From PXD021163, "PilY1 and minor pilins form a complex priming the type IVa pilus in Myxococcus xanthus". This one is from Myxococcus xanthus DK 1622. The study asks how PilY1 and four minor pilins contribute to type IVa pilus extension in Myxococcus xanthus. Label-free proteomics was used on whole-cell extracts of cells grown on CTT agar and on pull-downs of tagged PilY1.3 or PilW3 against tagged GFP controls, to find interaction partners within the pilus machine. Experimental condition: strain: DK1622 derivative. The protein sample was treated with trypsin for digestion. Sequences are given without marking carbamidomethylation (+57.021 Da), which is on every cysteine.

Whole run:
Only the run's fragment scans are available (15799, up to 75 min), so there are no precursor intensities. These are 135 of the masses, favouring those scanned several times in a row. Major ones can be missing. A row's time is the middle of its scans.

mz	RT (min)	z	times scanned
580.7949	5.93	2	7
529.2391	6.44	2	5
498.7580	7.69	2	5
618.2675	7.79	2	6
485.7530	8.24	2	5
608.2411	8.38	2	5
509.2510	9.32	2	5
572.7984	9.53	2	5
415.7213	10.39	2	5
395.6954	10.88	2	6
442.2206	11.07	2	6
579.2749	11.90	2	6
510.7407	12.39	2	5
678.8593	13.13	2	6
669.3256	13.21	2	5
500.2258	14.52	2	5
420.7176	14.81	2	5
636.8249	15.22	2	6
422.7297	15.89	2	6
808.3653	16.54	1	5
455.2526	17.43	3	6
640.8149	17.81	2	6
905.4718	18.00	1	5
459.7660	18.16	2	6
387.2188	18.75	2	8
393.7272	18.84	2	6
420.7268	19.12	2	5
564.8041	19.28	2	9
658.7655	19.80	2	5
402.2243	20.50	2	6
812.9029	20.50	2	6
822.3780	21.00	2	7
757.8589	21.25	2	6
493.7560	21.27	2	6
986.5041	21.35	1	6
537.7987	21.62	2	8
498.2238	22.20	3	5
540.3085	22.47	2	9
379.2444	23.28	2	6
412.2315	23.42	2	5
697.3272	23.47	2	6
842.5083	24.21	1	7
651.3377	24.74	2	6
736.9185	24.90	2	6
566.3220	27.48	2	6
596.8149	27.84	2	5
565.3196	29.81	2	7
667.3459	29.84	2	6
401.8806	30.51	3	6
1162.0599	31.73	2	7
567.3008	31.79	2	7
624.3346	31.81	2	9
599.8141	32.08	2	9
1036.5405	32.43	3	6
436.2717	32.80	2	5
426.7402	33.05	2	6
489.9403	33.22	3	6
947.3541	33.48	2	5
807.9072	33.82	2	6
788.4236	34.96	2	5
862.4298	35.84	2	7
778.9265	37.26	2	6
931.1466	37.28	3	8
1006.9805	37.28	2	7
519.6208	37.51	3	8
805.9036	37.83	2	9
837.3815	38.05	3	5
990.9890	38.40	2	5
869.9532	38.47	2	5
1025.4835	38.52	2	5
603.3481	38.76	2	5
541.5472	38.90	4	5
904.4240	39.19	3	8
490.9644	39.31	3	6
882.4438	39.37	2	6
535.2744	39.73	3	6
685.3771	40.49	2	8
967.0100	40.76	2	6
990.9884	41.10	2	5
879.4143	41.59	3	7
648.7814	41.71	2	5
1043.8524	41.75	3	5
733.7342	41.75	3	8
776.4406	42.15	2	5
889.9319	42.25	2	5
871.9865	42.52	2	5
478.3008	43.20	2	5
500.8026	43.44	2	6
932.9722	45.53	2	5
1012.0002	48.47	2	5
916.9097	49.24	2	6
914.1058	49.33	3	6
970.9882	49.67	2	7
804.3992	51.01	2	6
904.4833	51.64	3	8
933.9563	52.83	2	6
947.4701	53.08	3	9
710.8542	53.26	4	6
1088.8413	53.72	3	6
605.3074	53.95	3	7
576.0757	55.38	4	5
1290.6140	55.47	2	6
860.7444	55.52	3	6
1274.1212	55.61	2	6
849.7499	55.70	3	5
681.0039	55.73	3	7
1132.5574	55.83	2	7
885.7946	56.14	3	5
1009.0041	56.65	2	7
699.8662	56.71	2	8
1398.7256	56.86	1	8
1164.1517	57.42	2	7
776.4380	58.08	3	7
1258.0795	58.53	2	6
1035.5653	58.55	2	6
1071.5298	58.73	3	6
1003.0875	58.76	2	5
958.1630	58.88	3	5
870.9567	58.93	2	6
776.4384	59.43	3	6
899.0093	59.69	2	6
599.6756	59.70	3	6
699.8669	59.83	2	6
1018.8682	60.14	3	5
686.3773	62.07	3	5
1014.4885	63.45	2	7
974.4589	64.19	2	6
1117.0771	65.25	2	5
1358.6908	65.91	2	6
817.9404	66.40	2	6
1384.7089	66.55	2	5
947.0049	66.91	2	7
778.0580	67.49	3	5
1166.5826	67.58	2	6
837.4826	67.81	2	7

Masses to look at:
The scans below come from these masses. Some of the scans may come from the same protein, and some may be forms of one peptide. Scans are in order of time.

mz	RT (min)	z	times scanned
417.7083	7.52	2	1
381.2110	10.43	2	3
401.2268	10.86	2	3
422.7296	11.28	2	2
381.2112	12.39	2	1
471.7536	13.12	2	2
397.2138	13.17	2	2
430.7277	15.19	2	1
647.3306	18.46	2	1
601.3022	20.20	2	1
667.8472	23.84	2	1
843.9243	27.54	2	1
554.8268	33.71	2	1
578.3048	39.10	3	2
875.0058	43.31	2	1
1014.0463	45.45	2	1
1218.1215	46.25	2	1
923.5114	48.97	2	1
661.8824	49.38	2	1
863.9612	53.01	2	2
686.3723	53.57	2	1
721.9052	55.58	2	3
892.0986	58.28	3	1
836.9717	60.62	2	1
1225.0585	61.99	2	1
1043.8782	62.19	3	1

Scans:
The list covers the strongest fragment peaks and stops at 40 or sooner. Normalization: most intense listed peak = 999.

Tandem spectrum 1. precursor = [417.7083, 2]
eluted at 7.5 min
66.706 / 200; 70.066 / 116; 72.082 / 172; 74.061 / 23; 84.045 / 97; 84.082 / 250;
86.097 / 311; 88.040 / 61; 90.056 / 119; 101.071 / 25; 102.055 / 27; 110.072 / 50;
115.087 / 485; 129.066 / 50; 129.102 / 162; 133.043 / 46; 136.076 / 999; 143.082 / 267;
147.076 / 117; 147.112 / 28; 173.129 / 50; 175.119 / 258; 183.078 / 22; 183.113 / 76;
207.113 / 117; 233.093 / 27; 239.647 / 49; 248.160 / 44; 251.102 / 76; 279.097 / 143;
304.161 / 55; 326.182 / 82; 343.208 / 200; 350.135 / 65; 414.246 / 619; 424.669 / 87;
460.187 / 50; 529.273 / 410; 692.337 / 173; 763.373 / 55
What each peak is:
136.08	immonium Y
414.25	y4
115.09	a2
529.27	y5
143.08	b2
175.12	y1
343.21	y3
692.34	y6
279.10	int YD
70.07	immonium P
326.18	y3-NH3
251.10	int YD-CO
350.14	int AYD
88.04	immonium D
763.37	y7
Potential peptides:
1. AAYDAPAR [99%]
From: NHL repeat protein (MXAN_6584, Q1CY18)

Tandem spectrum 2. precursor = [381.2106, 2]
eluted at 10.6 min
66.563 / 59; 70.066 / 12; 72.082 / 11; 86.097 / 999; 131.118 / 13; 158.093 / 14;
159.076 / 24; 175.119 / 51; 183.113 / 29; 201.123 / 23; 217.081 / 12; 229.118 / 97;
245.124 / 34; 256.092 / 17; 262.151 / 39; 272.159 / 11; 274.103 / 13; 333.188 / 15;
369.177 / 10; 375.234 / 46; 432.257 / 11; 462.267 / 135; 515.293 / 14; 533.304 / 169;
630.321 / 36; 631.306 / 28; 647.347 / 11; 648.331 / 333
What each peak is:
86.10	immonium L/I
648.33	y6
533.30	y5
229.12	b2
175.12	y1
630.32	y6-H2O
631.31	y6-NH3
159.08	int SA
201.12	a2
333.19	y3
515.29	y5-H2O
158.09	y1-NH3
72.08	immonium V
Potential peptides:
1. LDVTSAR [75%]
2. VEGTLSR [10%]
3. other [15%]
More than one peptide fits the precursor and some of the fragments.
From: CHAT domain-containing protein (MXAN_4986, Q1D2I1), if the peptide is right

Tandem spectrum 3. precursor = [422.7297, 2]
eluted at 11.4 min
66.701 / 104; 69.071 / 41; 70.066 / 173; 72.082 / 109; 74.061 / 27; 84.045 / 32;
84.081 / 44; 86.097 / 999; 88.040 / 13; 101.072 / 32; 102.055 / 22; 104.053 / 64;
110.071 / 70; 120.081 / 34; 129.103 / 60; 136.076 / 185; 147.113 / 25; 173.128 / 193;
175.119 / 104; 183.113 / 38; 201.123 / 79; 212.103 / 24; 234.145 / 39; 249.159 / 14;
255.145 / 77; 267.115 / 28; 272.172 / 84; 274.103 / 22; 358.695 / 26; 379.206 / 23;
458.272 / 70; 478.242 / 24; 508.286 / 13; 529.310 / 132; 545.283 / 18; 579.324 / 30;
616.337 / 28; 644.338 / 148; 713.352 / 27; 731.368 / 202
What each peak is:
86.10	immonium L/I
731.37	y7
173.13	a2
70.07	immonium P
644.34	y6
529.31	y5
72.08	immonium V
175.12	y1
272.17	y2
201.12	b2
255.15	y2-NH3
458.27	y4
183.11	b2-H2O
713.35	y7-H2O
274.10	int SDA
88.04	immonium D
Potential peptides:
1. ISDASVPR [95%]
From: Hydrolase (MXAN_1138, Q1DD75)

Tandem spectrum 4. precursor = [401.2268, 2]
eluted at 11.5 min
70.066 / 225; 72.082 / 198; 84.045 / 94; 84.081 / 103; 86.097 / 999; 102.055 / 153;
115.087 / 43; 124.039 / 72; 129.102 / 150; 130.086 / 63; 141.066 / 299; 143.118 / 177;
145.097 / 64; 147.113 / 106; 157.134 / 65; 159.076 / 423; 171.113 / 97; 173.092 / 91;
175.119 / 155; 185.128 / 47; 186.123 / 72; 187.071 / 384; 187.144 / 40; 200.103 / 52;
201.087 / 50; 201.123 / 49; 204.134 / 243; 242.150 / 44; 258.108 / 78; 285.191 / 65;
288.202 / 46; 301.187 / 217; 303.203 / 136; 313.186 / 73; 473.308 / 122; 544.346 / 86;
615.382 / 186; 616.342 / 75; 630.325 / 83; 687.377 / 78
What each peak is:
86.10	immonium L/I
159.08	a2
187.07	b2
204.13	y2
72.08	immonium V
615.38	y7
143.12	int GL-CO
102.06	immonium E
129.10	y1-H2O
303.20	y3
473.31	y5
147.11	y1
84.08	immonium K-NH3
171.11	int GL
84.05	immonium E-H2O
173.09	int EA-CO
544.35	y6
258.11	b3
313.19	int AAGL
186.12	y2-H2O
285.19	y3-H2O
130.09	y1-NH3
200.10	int AAG
201.09	int EA
242.15	int AGL
Potential peptides:
1. GEAAGLVGK [99%]
From: Metallophosphoesterase (MXAN_0267, Q1DFM5)

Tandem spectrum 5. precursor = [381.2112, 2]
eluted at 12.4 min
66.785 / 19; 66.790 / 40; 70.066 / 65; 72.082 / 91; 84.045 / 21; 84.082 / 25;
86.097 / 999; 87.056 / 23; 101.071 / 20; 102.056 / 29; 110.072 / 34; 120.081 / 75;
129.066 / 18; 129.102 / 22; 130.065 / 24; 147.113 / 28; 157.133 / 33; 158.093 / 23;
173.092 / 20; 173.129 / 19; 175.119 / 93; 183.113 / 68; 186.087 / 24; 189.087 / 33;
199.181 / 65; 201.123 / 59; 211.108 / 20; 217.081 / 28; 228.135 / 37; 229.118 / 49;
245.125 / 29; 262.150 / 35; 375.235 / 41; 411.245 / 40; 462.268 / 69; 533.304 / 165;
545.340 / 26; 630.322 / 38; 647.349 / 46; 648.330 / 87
What each peak is:
86.10	immonium L/I
533.30	y5
175.12	y1
72.08	immonium V
201.12	a2
229.12	b2
375.24	y3
262.15	y2
245.13	y2-NH3
102.06	immonium E
158.09	y1-NH3
84.05	immonium E-H2O
211.11	b2-H2O
Potential peptides:
1. VEGTLSR [60%]
2. other [40%]
From: Translocation and assembly module TamB C-terminal domain-containing protein (BHS09_32485, A0AAE6KVN0), if the peptide is right

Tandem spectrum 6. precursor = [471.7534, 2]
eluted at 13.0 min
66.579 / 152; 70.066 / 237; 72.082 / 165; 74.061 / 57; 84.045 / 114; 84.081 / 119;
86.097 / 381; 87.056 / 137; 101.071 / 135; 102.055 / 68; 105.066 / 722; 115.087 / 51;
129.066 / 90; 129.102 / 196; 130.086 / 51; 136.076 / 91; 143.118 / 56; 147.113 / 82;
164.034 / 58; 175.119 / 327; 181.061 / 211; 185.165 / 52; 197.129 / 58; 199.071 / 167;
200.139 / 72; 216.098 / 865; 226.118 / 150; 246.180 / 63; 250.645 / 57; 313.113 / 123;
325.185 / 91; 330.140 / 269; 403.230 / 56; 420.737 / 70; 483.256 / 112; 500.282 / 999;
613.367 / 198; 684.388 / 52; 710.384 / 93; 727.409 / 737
What each peak is:
500.28	y4
216.10	b2
727.41	y6
86.10	immonium L/I
175.12	y1
330.14	b3
70.07	immonium P
613.37	y5
199.07	b2-NH3
72.08	immonium V
87.06	immonium N
101.07	immonium Q
313.11	b3-NH3
84.05	immonium E-H2O
483.26	y4-NH3
710.38	y6-NH3
325.19	int NLP
102.06	immonium E
197.13	int PV
250.65	y4++
403.23	y3
Potential peptides:
1. SQNLPVER [99%]
From: Hydrolase (MXAN_1138, Q1DD75)

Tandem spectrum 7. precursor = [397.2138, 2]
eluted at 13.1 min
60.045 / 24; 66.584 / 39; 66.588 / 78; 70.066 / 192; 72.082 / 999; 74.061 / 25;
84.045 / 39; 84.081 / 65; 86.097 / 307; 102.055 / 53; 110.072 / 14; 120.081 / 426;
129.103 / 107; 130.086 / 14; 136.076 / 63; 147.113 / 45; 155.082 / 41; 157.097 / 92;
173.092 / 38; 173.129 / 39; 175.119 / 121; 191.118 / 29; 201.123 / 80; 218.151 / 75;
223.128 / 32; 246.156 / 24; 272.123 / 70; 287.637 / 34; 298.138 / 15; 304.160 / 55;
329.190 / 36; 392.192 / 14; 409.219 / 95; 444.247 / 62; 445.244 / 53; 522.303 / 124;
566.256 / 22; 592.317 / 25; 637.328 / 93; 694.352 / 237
What each peak is:
72.08	immonium V
86.10	immonium L/I
694.35	y6
522.30	y4
175.12	y1
129.10	a2
409.22	y3
637.33	y5
157.10	b2
272.12	b3
136.08	immonium Y
246.16	y2
392.19	y3-NH3
Potential peptides:
1. VGDIYAR [99%]
From: Metallophosphoesterase (MXAN_0267, Q1DFM5)

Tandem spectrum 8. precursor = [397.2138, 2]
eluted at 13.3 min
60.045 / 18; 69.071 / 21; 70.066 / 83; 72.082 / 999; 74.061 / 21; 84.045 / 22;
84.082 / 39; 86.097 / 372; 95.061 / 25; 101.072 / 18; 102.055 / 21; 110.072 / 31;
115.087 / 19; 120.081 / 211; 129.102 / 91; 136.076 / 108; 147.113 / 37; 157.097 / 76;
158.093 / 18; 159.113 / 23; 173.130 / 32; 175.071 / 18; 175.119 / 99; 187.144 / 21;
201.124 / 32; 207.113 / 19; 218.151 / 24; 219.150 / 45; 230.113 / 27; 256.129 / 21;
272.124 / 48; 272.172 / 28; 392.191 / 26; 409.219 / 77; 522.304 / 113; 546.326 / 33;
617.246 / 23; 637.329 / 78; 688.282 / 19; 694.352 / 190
Same precursor as scan 7 and at about the same time. Recurring here: that scan's b2, b3, y1, y3, y4, y5 and y6.
What each peak is:
72.08	immonium V
86.10	immonium L/I
694.35	y6
522.30	y4
136.08	immonium Y
175.12	y1
129.10	a2
637.33	y5
409.22	y3
157.10	b2
272.12	b3
392.19	y3-NH3
158.09	y1-NH3
Potential peptides:
1. VGDIYAR [99%]
From: Metallophosphoesterase (MXAN_0267, Q1DFM5)

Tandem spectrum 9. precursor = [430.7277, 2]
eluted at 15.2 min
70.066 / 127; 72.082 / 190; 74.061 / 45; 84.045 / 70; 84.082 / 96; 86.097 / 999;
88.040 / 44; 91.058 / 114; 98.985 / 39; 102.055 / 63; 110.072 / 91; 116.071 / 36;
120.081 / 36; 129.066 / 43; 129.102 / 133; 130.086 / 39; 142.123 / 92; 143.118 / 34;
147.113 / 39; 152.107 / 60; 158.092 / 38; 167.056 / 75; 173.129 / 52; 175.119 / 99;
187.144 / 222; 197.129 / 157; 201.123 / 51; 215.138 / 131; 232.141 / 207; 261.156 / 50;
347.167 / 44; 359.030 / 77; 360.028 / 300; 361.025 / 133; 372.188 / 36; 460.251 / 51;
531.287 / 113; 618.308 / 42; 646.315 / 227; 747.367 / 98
What each peak is:
86.10	immonium L/I
646.32	y6
187.14	a2
232.14	y2
197.13	b2-H2O
215.14	b2
531.29	y5
175.12	y1
747.37	y7
460.25	y4
74.06	immonium T
88.04	immonium D
347.17	y3
158.09	y1-NH3
Potential peptides:
1. LTDALDGR [99%]
From: Lipoprotein signal peptidase (lspA, Q1DFD1)

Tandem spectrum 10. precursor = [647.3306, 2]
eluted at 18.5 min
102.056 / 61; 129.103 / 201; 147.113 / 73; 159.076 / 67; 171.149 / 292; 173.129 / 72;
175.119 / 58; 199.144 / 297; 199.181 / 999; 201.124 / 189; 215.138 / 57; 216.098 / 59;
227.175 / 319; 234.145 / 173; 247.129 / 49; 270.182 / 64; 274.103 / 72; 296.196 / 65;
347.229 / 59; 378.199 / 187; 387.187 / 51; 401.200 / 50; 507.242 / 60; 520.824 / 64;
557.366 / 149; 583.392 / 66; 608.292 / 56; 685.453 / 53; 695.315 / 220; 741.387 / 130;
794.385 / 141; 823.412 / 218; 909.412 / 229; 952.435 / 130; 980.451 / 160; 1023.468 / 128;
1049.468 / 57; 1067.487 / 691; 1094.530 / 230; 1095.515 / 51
What each peak is:
199.18	a2
1067.49	y11
227.18	b2
909.41	y9
695.32	y7
129.10	y1-H2O
201.12	int LS
378.20	y4
234.15	y2
980.45	y10
794.39	y8
147.11	y1
274.10	int SAD
173.13	int LS-CO
159.08	int SA
296.20	b3-H2O
102.06	immonium E
507.24	y5
1049.47	y11-H2O
608.29	y6
387.19	int LSAD
Potential peptides:
1. LLSADVSTESGSK [99%]
From: TonB domain protein (MXAN_2305, Q1D9Z8)

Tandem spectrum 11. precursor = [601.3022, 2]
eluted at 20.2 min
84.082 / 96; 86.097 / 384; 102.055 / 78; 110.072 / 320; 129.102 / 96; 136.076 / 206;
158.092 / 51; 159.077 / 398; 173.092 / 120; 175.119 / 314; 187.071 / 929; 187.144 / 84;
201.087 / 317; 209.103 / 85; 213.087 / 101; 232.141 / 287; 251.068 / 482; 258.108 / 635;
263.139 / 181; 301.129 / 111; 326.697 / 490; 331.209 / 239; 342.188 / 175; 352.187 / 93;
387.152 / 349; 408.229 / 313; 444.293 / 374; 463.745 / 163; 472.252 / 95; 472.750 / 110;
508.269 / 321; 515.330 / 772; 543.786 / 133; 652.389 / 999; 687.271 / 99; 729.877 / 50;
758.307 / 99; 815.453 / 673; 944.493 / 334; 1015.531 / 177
What each peak is:
652.39	y6
187.07	b2
515.33	y5
815.45	y7
258.11	b3
326.70	y6++
159.08	a2
86.10	immonium L/I
444.29	y4
387.15	b4
944.49	y8
508.27	y9++
110.07	immonium H
201.09	int AE
175.12	y1
408.23	y7++
232.14	y2
331.21	y3
136.08	immonium Y
1015.53	y9
463.75	y8-H2O++
543.79	y10++
173.09	int AE-CO
301.13	int YH
472.75	y8++
758.31	b7
687.27	b6
209.10	int HA
102.06	immonium E
158.09	y1-NH3
Potential peptides:
1. DAAEYHALVGR [99%]
From: Metallophosphoesterase (MXAN_0267, Q1DFM5)

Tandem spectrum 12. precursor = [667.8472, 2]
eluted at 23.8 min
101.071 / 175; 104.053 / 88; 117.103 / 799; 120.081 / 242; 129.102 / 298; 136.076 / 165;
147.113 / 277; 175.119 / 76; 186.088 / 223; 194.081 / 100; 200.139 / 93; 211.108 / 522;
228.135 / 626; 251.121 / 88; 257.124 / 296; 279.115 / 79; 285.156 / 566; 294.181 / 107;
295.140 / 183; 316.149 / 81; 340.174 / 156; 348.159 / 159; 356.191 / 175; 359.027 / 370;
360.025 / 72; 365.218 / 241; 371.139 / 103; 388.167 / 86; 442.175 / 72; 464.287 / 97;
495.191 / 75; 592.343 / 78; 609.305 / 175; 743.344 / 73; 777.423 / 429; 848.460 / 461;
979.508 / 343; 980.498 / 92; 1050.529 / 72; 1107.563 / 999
What each peak is:
1107.56	y11
228.14	b2
285.16	b3
211.11	b2-NH3
848.46	y8
777.42	y7
979.51	y9
129.10	y1-H2O
257.12	int QQ
147.11	y1
120.08	immonium F
365.22	y3
186.09	int QG
356.19	b4
101.07	immonium Q
294.18	y2
464.29	y4
200.14	a2
104.05	immonium M
388.17	int QGAM
592.34	y5
743.34	b8
1050.53	y10
Potential peptides:
1. VQGAMAGQQVAFK [99%]
From: Lipoprotein (MXAN_5315, Q1D1K7)

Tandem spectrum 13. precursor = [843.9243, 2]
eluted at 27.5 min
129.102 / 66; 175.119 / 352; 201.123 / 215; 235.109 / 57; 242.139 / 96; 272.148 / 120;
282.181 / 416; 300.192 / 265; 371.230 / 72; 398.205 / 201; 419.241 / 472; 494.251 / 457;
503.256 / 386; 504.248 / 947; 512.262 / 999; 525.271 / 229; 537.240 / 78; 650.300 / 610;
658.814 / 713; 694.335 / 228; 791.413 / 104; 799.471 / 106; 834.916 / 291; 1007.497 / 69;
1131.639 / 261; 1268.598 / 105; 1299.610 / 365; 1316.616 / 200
What each peak is:
504.25	y8++
658.81	y11++
650.30	y11-NH3++
419.24	y3
282.18	b3-H2O
1299.61	y11-NH3
175.12	y1
834.92	precursor-H2O++
300.19	b3
694.34	y12++
201.12	b2
1316.62	y11
1268.60	b12
791.41	y6
371.23	b4
1007.50	y8
Potential peptides:
1. LSVAPPDSESREPFR [99%]
From: Metallophosphoesterase (MXAN_0267, Q1DFM5)

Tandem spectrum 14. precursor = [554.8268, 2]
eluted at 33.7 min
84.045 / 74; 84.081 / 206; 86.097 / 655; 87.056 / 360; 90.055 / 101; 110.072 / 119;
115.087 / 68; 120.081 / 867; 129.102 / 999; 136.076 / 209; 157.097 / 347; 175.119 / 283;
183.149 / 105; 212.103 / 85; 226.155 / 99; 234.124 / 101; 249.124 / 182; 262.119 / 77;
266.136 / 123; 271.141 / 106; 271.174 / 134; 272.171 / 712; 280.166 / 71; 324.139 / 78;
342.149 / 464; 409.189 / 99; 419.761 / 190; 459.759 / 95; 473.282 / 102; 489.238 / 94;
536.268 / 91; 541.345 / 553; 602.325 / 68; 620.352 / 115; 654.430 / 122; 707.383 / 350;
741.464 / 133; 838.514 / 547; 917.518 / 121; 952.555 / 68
What each peak is:
129.10	a2
86.10	immonium L/I
541.35	y5
838.51	y8
87.06	immonium N
157.10	b2
175.12	y1
419.76	y8++
271.17	y5++
741.46	y7
654.43	y6
271.14	b3
212.10	int NP
952.56	y9
Potential peptides:
1. GVNPSLPAVVR [99%]
From: Potassium efflux system family protein (MXAN_2260, Q1DA42)

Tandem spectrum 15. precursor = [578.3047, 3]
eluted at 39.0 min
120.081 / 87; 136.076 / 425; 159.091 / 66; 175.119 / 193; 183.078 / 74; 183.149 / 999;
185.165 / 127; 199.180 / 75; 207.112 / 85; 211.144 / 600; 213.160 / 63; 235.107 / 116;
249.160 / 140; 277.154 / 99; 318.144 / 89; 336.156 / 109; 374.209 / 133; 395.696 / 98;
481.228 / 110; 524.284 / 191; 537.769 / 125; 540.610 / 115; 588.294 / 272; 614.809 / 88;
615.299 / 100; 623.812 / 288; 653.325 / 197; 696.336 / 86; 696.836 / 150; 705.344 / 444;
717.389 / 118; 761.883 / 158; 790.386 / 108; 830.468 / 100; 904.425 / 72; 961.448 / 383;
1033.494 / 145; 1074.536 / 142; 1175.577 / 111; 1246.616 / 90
What each peak is:
183.15	a2
211.14	b2
705.34	y12++
136.08	immonium Y
961.45	y8
623.81	y11++
588.29	y10++
653.33	y5
175.12	y1
524.28	y4
761.88	y13++
696.84	y12-NH3++
1074.54	y9
249.16	int LY-CO
374.21	int PLY
537.77	y9++
235.11	int YA
540.61	y14+++
1175.58	y10
481.23	y8++
336.16	int YAT
790.39	y6
615.30	y11-NH3++
277.15	int LY
395.70	y6++
1246.62	y11
318.14	int YAT-H2O
614.81	y11-H2O++
120.08	immonium F
696.34	y12-H2O++
207.11	int YA-CO
904.43	y7
Potential peptides:
1. IPLYATLGNHETFTR [99%]
From: Metallophosphoesterase (MXAN_0267, Q1DFM5)

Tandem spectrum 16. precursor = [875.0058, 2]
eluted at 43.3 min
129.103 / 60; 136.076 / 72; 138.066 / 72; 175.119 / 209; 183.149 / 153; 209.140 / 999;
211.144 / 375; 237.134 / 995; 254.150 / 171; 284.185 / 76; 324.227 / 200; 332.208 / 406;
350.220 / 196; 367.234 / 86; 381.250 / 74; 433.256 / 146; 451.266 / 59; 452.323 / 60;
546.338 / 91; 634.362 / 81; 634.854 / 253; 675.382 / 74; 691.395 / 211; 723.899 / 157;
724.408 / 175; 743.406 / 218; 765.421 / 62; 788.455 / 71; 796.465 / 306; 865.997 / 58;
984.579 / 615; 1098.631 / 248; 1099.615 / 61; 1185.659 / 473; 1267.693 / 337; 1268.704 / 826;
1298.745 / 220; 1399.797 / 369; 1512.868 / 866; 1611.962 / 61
What each peak is:
209.14	a2
237.13	b2
1512.87	y14
984.58	y9
1185.66	y11
332.21	b3-H2O
1399.80	y13
1098.63	y10
1298.75	y12
691.40	y13-H2O++
175.12	y1
350.22	b3
433.26	b4-H2O
546.34	b5-H2O
367.23	int PVLG
675.38	y6
788.46	y7
765.42	b7
1611.96	y15
451.27	b4
866.00	precursor-H2O++
Potential peptides:
1. HVLTLSNPVLGIQTTR [99%]
From: Serine/threonine protein kinase (MXAN_4434, Q1D418)

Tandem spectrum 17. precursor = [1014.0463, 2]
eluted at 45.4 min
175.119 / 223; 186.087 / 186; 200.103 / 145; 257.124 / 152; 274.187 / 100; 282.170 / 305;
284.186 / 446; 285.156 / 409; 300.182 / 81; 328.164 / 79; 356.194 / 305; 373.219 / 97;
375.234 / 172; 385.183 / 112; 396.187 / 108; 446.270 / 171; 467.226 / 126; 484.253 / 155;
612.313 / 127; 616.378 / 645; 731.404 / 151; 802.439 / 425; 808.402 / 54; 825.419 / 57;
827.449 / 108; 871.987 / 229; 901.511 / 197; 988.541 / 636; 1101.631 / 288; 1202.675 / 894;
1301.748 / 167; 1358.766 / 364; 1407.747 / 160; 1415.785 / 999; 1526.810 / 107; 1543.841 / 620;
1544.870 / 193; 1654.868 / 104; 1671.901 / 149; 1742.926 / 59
What each peak is:
1415.79	y15
1202.68	y12
616.38	y6
988.54	y10
1543.84	y16
802.44	y8
285.16	b3
1358.77	y14
356.19	b4
1101.63	y11
175.12	y1
901.51	y9
186.09	int GQ
375.23	y3
446.27	y4
1301.75	y13
484.25	b5
257.12	int QQ
731.40	y7
1671.90	y17
200.10	int QA
612.31	b6
467.23	b5-NH3
385.18	int GQAQ
827.45	y17-H2O++
1526.81	y16-NH3
1654.87	y17-NH3
274.19	y2
328.16	int QAQ
1742.93	y18
825.42	b9
808.40	b9-NH3
Potential peptides:
1. VGQAQQGGVTLSVADGLATVR [99%]
From: Metallophosphoesterase (MXAN_0267, Q1DFM5)

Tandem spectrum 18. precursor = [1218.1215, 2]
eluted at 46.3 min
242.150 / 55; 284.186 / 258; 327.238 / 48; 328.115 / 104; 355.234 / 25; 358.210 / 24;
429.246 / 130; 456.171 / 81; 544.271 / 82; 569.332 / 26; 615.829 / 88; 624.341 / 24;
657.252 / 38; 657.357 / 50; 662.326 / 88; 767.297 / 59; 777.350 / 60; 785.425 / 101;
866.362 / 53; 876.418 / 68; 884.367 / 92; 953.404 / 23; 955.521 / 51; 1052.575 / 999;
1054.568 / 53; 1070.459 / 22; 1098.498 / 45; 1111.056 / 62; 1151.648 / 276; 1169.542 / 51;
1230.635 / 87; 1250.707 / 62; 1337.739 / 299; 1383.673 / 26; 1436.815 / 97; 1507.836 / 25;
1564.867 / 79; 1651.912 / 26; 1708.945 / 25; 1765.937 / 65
What each peak is:
1052.58	y11
1337.74	y14
1151.65	y12
429.25	y5
328.12	int PDD
785.43	y8
1436.82	y15
544.27	y6
456.17	int PDDQ
1564.87	y17
1765.94	y20
1111.06	y24++
1250.71	y13
242.15	int IQ
955.52	y10
657.36	y7
1098.50	b12
1651.91	y18
1383.67	b15
355.23	int IQI
1507.84	y16
1708.95	y19
358.21	y4
Potential peptides:
1. LTPDDQGGSGAVSVVPGIQIDAGGPK [99%]
From: NHL repeat protein (MXAN_6584, Q1CY18)

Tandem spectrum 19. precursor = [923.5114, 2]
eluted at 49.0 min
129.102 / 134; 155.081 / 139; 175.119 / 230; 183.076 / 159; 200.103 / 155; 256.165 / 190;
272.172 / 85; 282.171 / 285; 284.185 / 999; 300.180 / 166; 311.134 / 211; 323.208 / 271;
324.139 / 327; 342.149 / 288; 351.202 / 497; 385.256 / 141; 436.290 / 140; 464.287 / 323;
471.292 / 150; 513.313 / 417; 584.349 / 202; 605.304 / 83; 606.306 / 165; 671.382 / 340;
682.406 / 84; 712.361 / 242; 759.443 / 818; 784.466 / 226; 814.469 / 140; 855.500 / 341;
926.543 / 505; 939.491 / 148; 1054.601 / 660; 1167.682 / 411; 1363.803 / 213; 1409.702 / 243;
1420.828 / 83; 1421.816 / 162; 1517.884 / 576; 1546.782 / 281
What each peak is:
759.44	y15++
1054.60	y10
1517.88	y15
926.54	y9
351.20	int PGPV
513.31	y4
1167.68	y11
855.50	y8
671.38	y6
464.29	int PGPVI
175.12	y1
784.47	y7
1363.80	y13
311.13	b3-H2O
584.35	y5
256.17	int AAL
183.08	b2-H2O
200.10	int AQ
814.47	y16-H2O++
155.08	int PG
682.41	y13++
1420.83	y14
Potential peptides:
1. EAQPGPVIQAALSAPQIR [99%]
From: Hydrolase (MXAN_1138, Q1DD75)

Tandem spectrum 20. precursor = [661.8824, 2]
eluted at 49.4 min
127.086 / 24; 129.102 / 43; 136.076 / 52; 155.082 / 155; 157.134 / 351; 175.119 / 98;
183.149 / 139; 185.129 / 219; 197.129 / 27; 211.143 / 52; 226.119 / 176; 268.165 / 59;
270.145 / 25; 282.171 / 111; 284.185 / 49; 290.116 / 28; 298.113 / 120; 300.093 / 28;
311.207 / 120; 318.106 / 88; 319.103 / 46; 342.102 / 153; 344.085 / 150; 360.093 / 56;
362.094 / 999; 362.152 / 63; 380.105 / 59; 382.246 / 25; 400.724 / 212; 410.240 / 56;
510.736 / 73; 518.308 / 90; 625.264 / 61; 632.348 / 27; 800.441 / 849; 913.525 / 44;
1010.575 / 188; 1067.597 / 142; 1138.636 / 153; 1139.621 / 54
What each peak is:
800.44	y7
157.13	a2
185.13	b2
400.72	y7++
1010.58	y9
226.12	int AGP
155.08	int GP
1138.64	y11
1067.60	y10
183.15	int PL-CO
175.12	y1
518.31	y4
268.17	int GPL
410.24	b5
211.14	int PL
913.53	y8
632.35	y5
382.25	a5
127.09	int GP-CO
Potential peptides:
1. AIAGPLPANPFVR [99%]
From: Hydrolase (MXAN_1138, Q1DD75)

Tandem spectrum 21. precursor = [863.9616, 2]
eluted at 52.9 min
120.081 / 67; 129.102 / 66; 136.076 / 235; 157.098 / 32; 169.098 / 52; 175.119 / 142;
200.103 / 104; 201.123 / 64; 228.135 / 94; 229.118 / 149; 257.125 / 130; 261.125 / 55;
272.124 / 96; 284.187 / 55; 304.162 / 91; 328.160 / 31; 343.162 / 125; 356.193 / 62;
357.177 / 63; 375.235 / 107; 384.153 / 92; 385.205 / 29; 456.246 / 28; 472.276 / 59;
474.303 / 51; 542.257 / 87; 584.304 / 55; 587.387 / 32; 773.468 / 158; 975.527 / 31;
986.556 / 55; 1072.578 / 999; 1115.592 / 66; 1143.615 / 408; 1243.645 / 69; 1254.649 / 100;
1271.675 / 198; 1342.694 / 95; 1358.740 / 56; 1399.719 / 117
What each peak is:
1072.58	y9
1143.62	y10
1271.68	y11
773.47	y6
229.12	b2
175.12	y1
257.13	int GAQ
343.16	int DVGA
1399.72	y13
375.24	y3
200.10	int AQ
1254.65	y11-NH3
272.12	int DVG
228.14	int VGA
129.10	int VG-CO
201.12	a2
356.19	int VGAQ
584.30	b6
169.10	int AP
474.30	y4
157.10	int VG
587.39	y5
328.16	int GAQA
975.53	y8
385.21	b4
456.25	b5
Potential peptides:
1. IDVGAQAPSDWLVTVR [99%]
From: Metallophosphoesterase (MXAN_0267, Q1DFM5)
Probably co-isolated: GYYVQEEVLLLDER [z=2] - y2 304.16, b3 384.15, y8 986.56, y9 1115.59, y10 1243.65

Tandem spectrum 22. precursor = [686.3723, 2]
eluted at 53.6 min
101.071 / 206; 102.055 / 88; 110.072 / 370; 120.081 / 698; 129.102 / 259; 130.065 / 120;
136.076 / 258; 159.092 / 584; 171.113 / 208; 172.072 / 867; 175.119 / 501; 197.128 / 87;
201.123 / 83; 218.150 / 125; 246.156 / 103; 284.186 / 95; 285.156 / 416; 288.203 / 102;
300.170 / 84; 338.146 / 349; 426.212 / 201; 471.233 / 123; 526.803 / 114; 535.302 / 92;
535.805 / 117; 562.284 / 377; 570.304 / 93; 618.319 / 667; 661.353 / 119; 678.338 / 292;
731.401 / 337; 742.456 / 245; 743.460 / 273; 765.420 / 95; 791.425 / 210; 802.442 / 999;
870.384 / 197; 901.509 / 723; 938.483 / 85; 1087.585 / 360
What each peak is:
802.44	y8
172.07	b2
901.51	y9
618.32	y6
159.09	immonium W
175.12	y1
285.16	b3
1087.59	y10
731.40	y7
171.11	int VA
471.23	b4
288.20	y2
570.30	b5
102.06	immonium E
300.17	int LW
Potential peptides:
1. GNLWVALGSGELR [99%]
From: NHL repeat protein (MXAN_6584, Q1CY18)

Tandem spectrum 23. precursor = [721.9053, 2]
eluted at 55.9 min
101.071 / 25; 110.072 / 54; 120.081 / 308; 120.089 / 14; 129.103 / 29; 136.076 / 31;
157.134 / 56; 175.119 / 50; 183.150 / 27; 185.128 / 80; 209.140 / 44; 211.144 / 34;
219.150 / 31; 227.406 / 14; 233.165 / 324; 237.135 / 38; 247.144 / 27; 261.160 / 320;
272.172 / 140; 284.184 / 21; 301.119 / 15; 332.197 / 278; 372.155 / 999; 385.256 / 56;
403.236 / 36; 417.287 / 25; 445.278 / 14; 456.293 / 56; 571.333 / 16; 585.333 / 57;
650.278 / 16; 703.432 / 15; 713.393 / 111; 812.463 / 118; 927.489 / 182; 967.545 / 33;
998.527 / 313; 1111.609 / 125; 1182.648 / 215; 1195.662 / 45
What each peak is:
233.17	a2
261.16	b2
998.53	y9
120.08	immonium F
332.20	b3
1182.65	y11
927.49	y8
272.17	y2
1111.61	y10
812.46	y7
713.39	y6
185.13	int LA
585.33	y5
157.13	int LA-CO
456.29	y4
385.26	y3
175.12	y1
211.14	int LP
183.15	int LP-CO
417.29	a4
101.07	immonium Q
445.28	b4
Potential peptides:
1. FLALADVQEALPR [99%]
From: Metallophosphoesterase (MXAN_0267, Q1DFM5)

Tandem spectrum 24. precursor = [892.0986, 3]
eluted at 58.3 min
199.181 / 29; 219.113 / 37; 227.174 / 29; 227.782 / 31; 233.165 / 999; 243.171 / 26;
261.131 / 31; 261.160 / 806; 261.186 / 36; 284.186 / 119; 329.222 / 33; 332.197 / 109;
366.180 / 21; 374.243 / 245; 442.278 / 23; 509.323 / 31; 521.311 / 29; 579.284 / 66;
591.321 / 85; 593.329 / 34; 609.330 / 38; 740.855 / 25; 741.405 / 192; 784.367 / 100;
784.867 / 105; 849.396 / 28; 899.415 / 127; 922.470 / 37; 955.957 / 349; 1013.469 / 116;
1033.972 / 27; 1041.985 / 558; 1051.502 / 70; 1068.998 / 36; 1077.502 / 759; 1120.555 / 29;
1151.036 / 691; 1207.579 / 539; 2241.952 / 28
What each peak is:
233.17	a2
261.16	b2
1077.50	y19++
1151.04	y20++
1041.99	y18++
1207.58	y21++
955.96	y16++
374.24	b3
899.42	y15++
1013.47	y17++
332.20	int LFA
784.87	y13++ 13C
784.37	y13++
1051.50	y8
579.28	y4
922.47	y7
219.11	int FA
1069.00	y19-NH3++
199.18	int IL-CO
521.31	b4
227.17	int IL
740.86	y12++
Potential peptides:
1. FILFAGDLTESGTRDELTEFQER [90%]
From: Metallophosphoesterase (MXAN_0267, Q1DFM5)

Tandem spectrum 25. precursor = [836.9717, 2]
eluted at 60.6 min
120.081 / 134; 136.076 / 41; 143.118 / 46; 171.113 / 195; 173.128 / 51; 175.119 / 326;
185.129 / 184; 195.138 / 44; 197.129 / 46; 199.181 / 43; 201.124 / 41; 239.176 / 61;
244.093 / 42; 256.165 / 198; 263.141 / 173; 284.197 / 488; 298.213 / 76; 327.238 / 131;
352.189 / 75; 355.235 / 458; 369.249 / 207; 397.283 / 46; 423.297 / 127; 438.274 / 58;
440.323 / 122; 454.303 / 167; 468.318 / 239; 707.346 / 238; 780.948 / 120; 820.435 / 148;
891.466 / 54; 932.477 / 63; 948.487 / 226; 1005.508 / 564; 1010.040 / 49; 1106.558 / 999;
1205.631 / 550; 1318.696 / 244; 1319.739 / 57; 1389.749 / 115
What each peak is:
1106.56	y11
1005.51	y10
1205.63	y12
284.20	b3
355.24	b4
175.12	y1
468.32	b5
707.35	y6
948.49	y9
369.25	int ALAL
256.17	int ALA
171.11	b2
185.13	int AL
820.44	y7
120.08	immonium F
327.24	a4
440.32	a5
1389.75	y14
298.21	int LAL
891.47	y8
173.13	int VT-CO
143.12	a2
397.28	int LALV
201.12	int VT
Potential peptides:
1. VALALVTGGALGNFVDR [99%]
From: Lipoprotein signal peptidase (lspA, Q1DFD1)

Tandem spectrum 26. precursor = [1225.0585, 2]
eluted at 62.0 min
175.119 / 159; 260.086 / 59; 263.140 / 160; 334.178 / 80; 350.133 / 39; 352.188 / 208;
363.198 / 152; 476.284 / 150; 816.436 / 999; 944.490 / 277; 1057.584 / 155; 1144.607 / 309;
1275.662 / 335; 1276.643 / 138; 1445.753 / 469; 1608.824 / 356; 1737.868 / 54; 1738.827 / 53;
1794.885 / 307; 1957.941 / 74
What each peak is:
816.44	y7
1445.75	y13
1608.82	y14
1275.66	y11
1144.61	y10
1794.89	y16
944.49	y8
175.12	y1
1057.58	y9
363.20	y3
476.28	y4
334.18	int YGL
1957.94	y17
260.09	b3
1737.87	y15
350.13	int YGE
Potential peptides:
1. GSDMTYGEYGLMSLQPGWITSR [99%]
From: Large ribosomal subunit protein uL16 (rplP, Q1D768)

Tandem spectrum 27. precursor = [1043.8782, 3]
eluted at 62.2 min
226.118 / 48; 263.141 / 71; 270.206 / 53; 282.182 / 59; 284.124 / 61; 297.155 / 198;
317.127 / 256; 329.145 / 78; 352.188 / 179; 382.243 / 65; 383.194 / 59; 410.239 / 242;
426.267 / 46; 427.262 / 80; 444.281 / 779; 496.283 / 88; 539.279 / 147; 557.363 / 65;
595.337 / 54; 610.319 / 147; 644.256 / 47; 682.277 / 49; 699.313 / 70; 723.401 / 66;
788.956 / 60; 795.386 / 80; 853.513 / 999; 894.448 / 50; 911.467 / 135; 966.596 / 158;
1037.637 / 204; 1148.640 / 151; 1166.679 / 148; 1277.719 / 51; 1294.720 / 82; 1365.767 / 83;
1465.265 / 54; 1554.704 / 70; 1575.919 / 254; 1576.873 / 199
What each peak is:
853.51	y8
444.28	y4
317.13	b3
1575.92	y15
410.24	int PLAQ
1037.64	y10
297.16	int PQA
966.60	y9
1166.68	y11
539.28	int PLAQE
610.32	int PLAQEA
911.47	b9
1365.77	y13
1294.72	y12
427.26	y8++
329.15	int AQE
699.31	b7
1554.70	b16
557.36	y5
284.12	int PDA
282.18	int APL
383.19	int PDAV
1277.72	y12-NH3
894.45	b9-NH3
682.28	b7-NH3
226.12	int PQ
426.27	y4-H2O
Potential peptides:
1. NAMPDAVLVAEEEGGAPLAQEALPQALPTVK [90%]
From: Metallophosphoesterase (MXAN_0267, Q1DFM5)

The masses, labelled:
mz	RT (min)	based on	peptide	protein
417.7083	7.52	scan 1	AAYDAPAR	NHL repeat protein (Q1CY18)
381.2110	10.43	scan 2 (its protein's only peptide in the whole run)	LDVTSAR (uncertain)	CHAT domain-containing protein (Q1D2I1), if the peptide is right (rests on one peptide)
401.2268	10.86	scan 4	GEAAGLVGK	Metallophosphoesterase (Q1DFM5)
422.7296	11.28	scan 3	ISDASVPR	Hydrolase (Q1DD75)
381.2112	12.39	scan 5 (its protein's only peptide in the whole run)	VEGTLSR (uncertain)	Translocation and assembly module TamB C-terminal domain-containing protein (A0AAE6KVN0), if the peptide is right (rests on one peptide)
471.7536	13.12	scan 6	SQNLPVER	Hydrolase (Q1DD75)
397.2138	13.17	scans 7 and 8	VGDIYAR	Metallophosphoesterase (Q1DFM5)
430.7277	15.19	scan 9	LTDALDGR	lspA
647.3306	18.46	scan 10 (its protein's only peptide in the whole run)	LLSADVSTESGSK	TonB domain protein (Q1D9Z8) (rests on one peptide)
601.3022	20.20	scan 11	DAAEYHALVGR	Metallophosphoesterase (Q1DFM5)
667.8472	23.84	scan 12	VQGAMAGQQVAFK	Lipoprotein (Q1D1K7)
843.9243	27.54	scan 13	LSVAPPDSESREPFR	Metallophosphoesterase (Q1DFM5)
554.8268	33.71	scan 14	GVNPSLPAVVR	Potassium efflux system family protein (Q1DA42)
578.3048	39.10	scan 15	IPLYATLGNHETFTR	Metallophosphoesterase (Q1DFM5)
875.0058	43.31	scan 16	HVLTLSNPVLGIQTTR	Serine/threonine protein kinase (Q1D418)
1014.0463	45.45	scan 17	VGQAQQGGVTLSVADGLATVR	Metallophosphoesterase (Q1DFM5)
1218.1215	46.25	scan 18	LTPDDQGGSGAVSVVPGIQIDAGGPK	NHL repeat protein (Q1CY18)
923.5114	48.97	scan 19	EAQPGPVIQAALSAPQIR	Hydrolase (Q1DD75)
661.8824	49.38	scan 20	AIAGPLPANPFVR	Hydrolase (Q1DD75)
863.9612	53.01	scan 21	IDVGAQAPSDWLVTVR	Metallophosphoesterase (Q1DFM5)
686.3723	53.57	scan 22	GNLWVALGSGELR	NHL repeat protein (Q1CY18)
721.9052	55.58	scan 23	FLALADVQEALPR	Metallophosphoesterase (Q1DFM5)
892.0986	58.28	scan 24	FILFAGDLTESGTRDELTEFQER	Metallophosphoesterase (Q1DFM5)
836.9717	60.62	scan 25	VALALVTGGALGNFVDR	lspA
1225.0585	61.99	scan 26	GSDMTYGEYGLMSLQPGWITSR	rplP
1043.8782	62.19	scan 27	NAMPDAVLVAEEEGGAPLAQEALPQALPTVK	Metallophosphoesterase (Q1DFM5)

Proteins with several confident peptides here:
- Scans 1, 18 and 22: 3 peptides of NHL repeat protein (MXAN_6584, Q1CY18). These scans cover residues 138-145, 219-231 and 390-415 of its 481 residues.
- Scans 3, 6, 19 and 20: 4 peptides of Hydrolase (MXAN_1138, Q1DD75). These scans cover residues 245-265 and 292-317 of its 373 residues.
- Scans 4, 7, 8, 11, 13, 15, 17, 21, 23, 24 and 27: 10 peptides of Metallophosphoesterase (MXAN_0267, Q1DFM5). These scans cover residues 30-50, 70-116, 130-164, 173-195, 202-227 and 292-300 of its 367 residues.
- Scans 9 and 25: 2 peptides of Lipoprotein signal peptidase (lspA, Q1DFD1). These scans cover residues 30-37 and 130-146 of its 198 residues.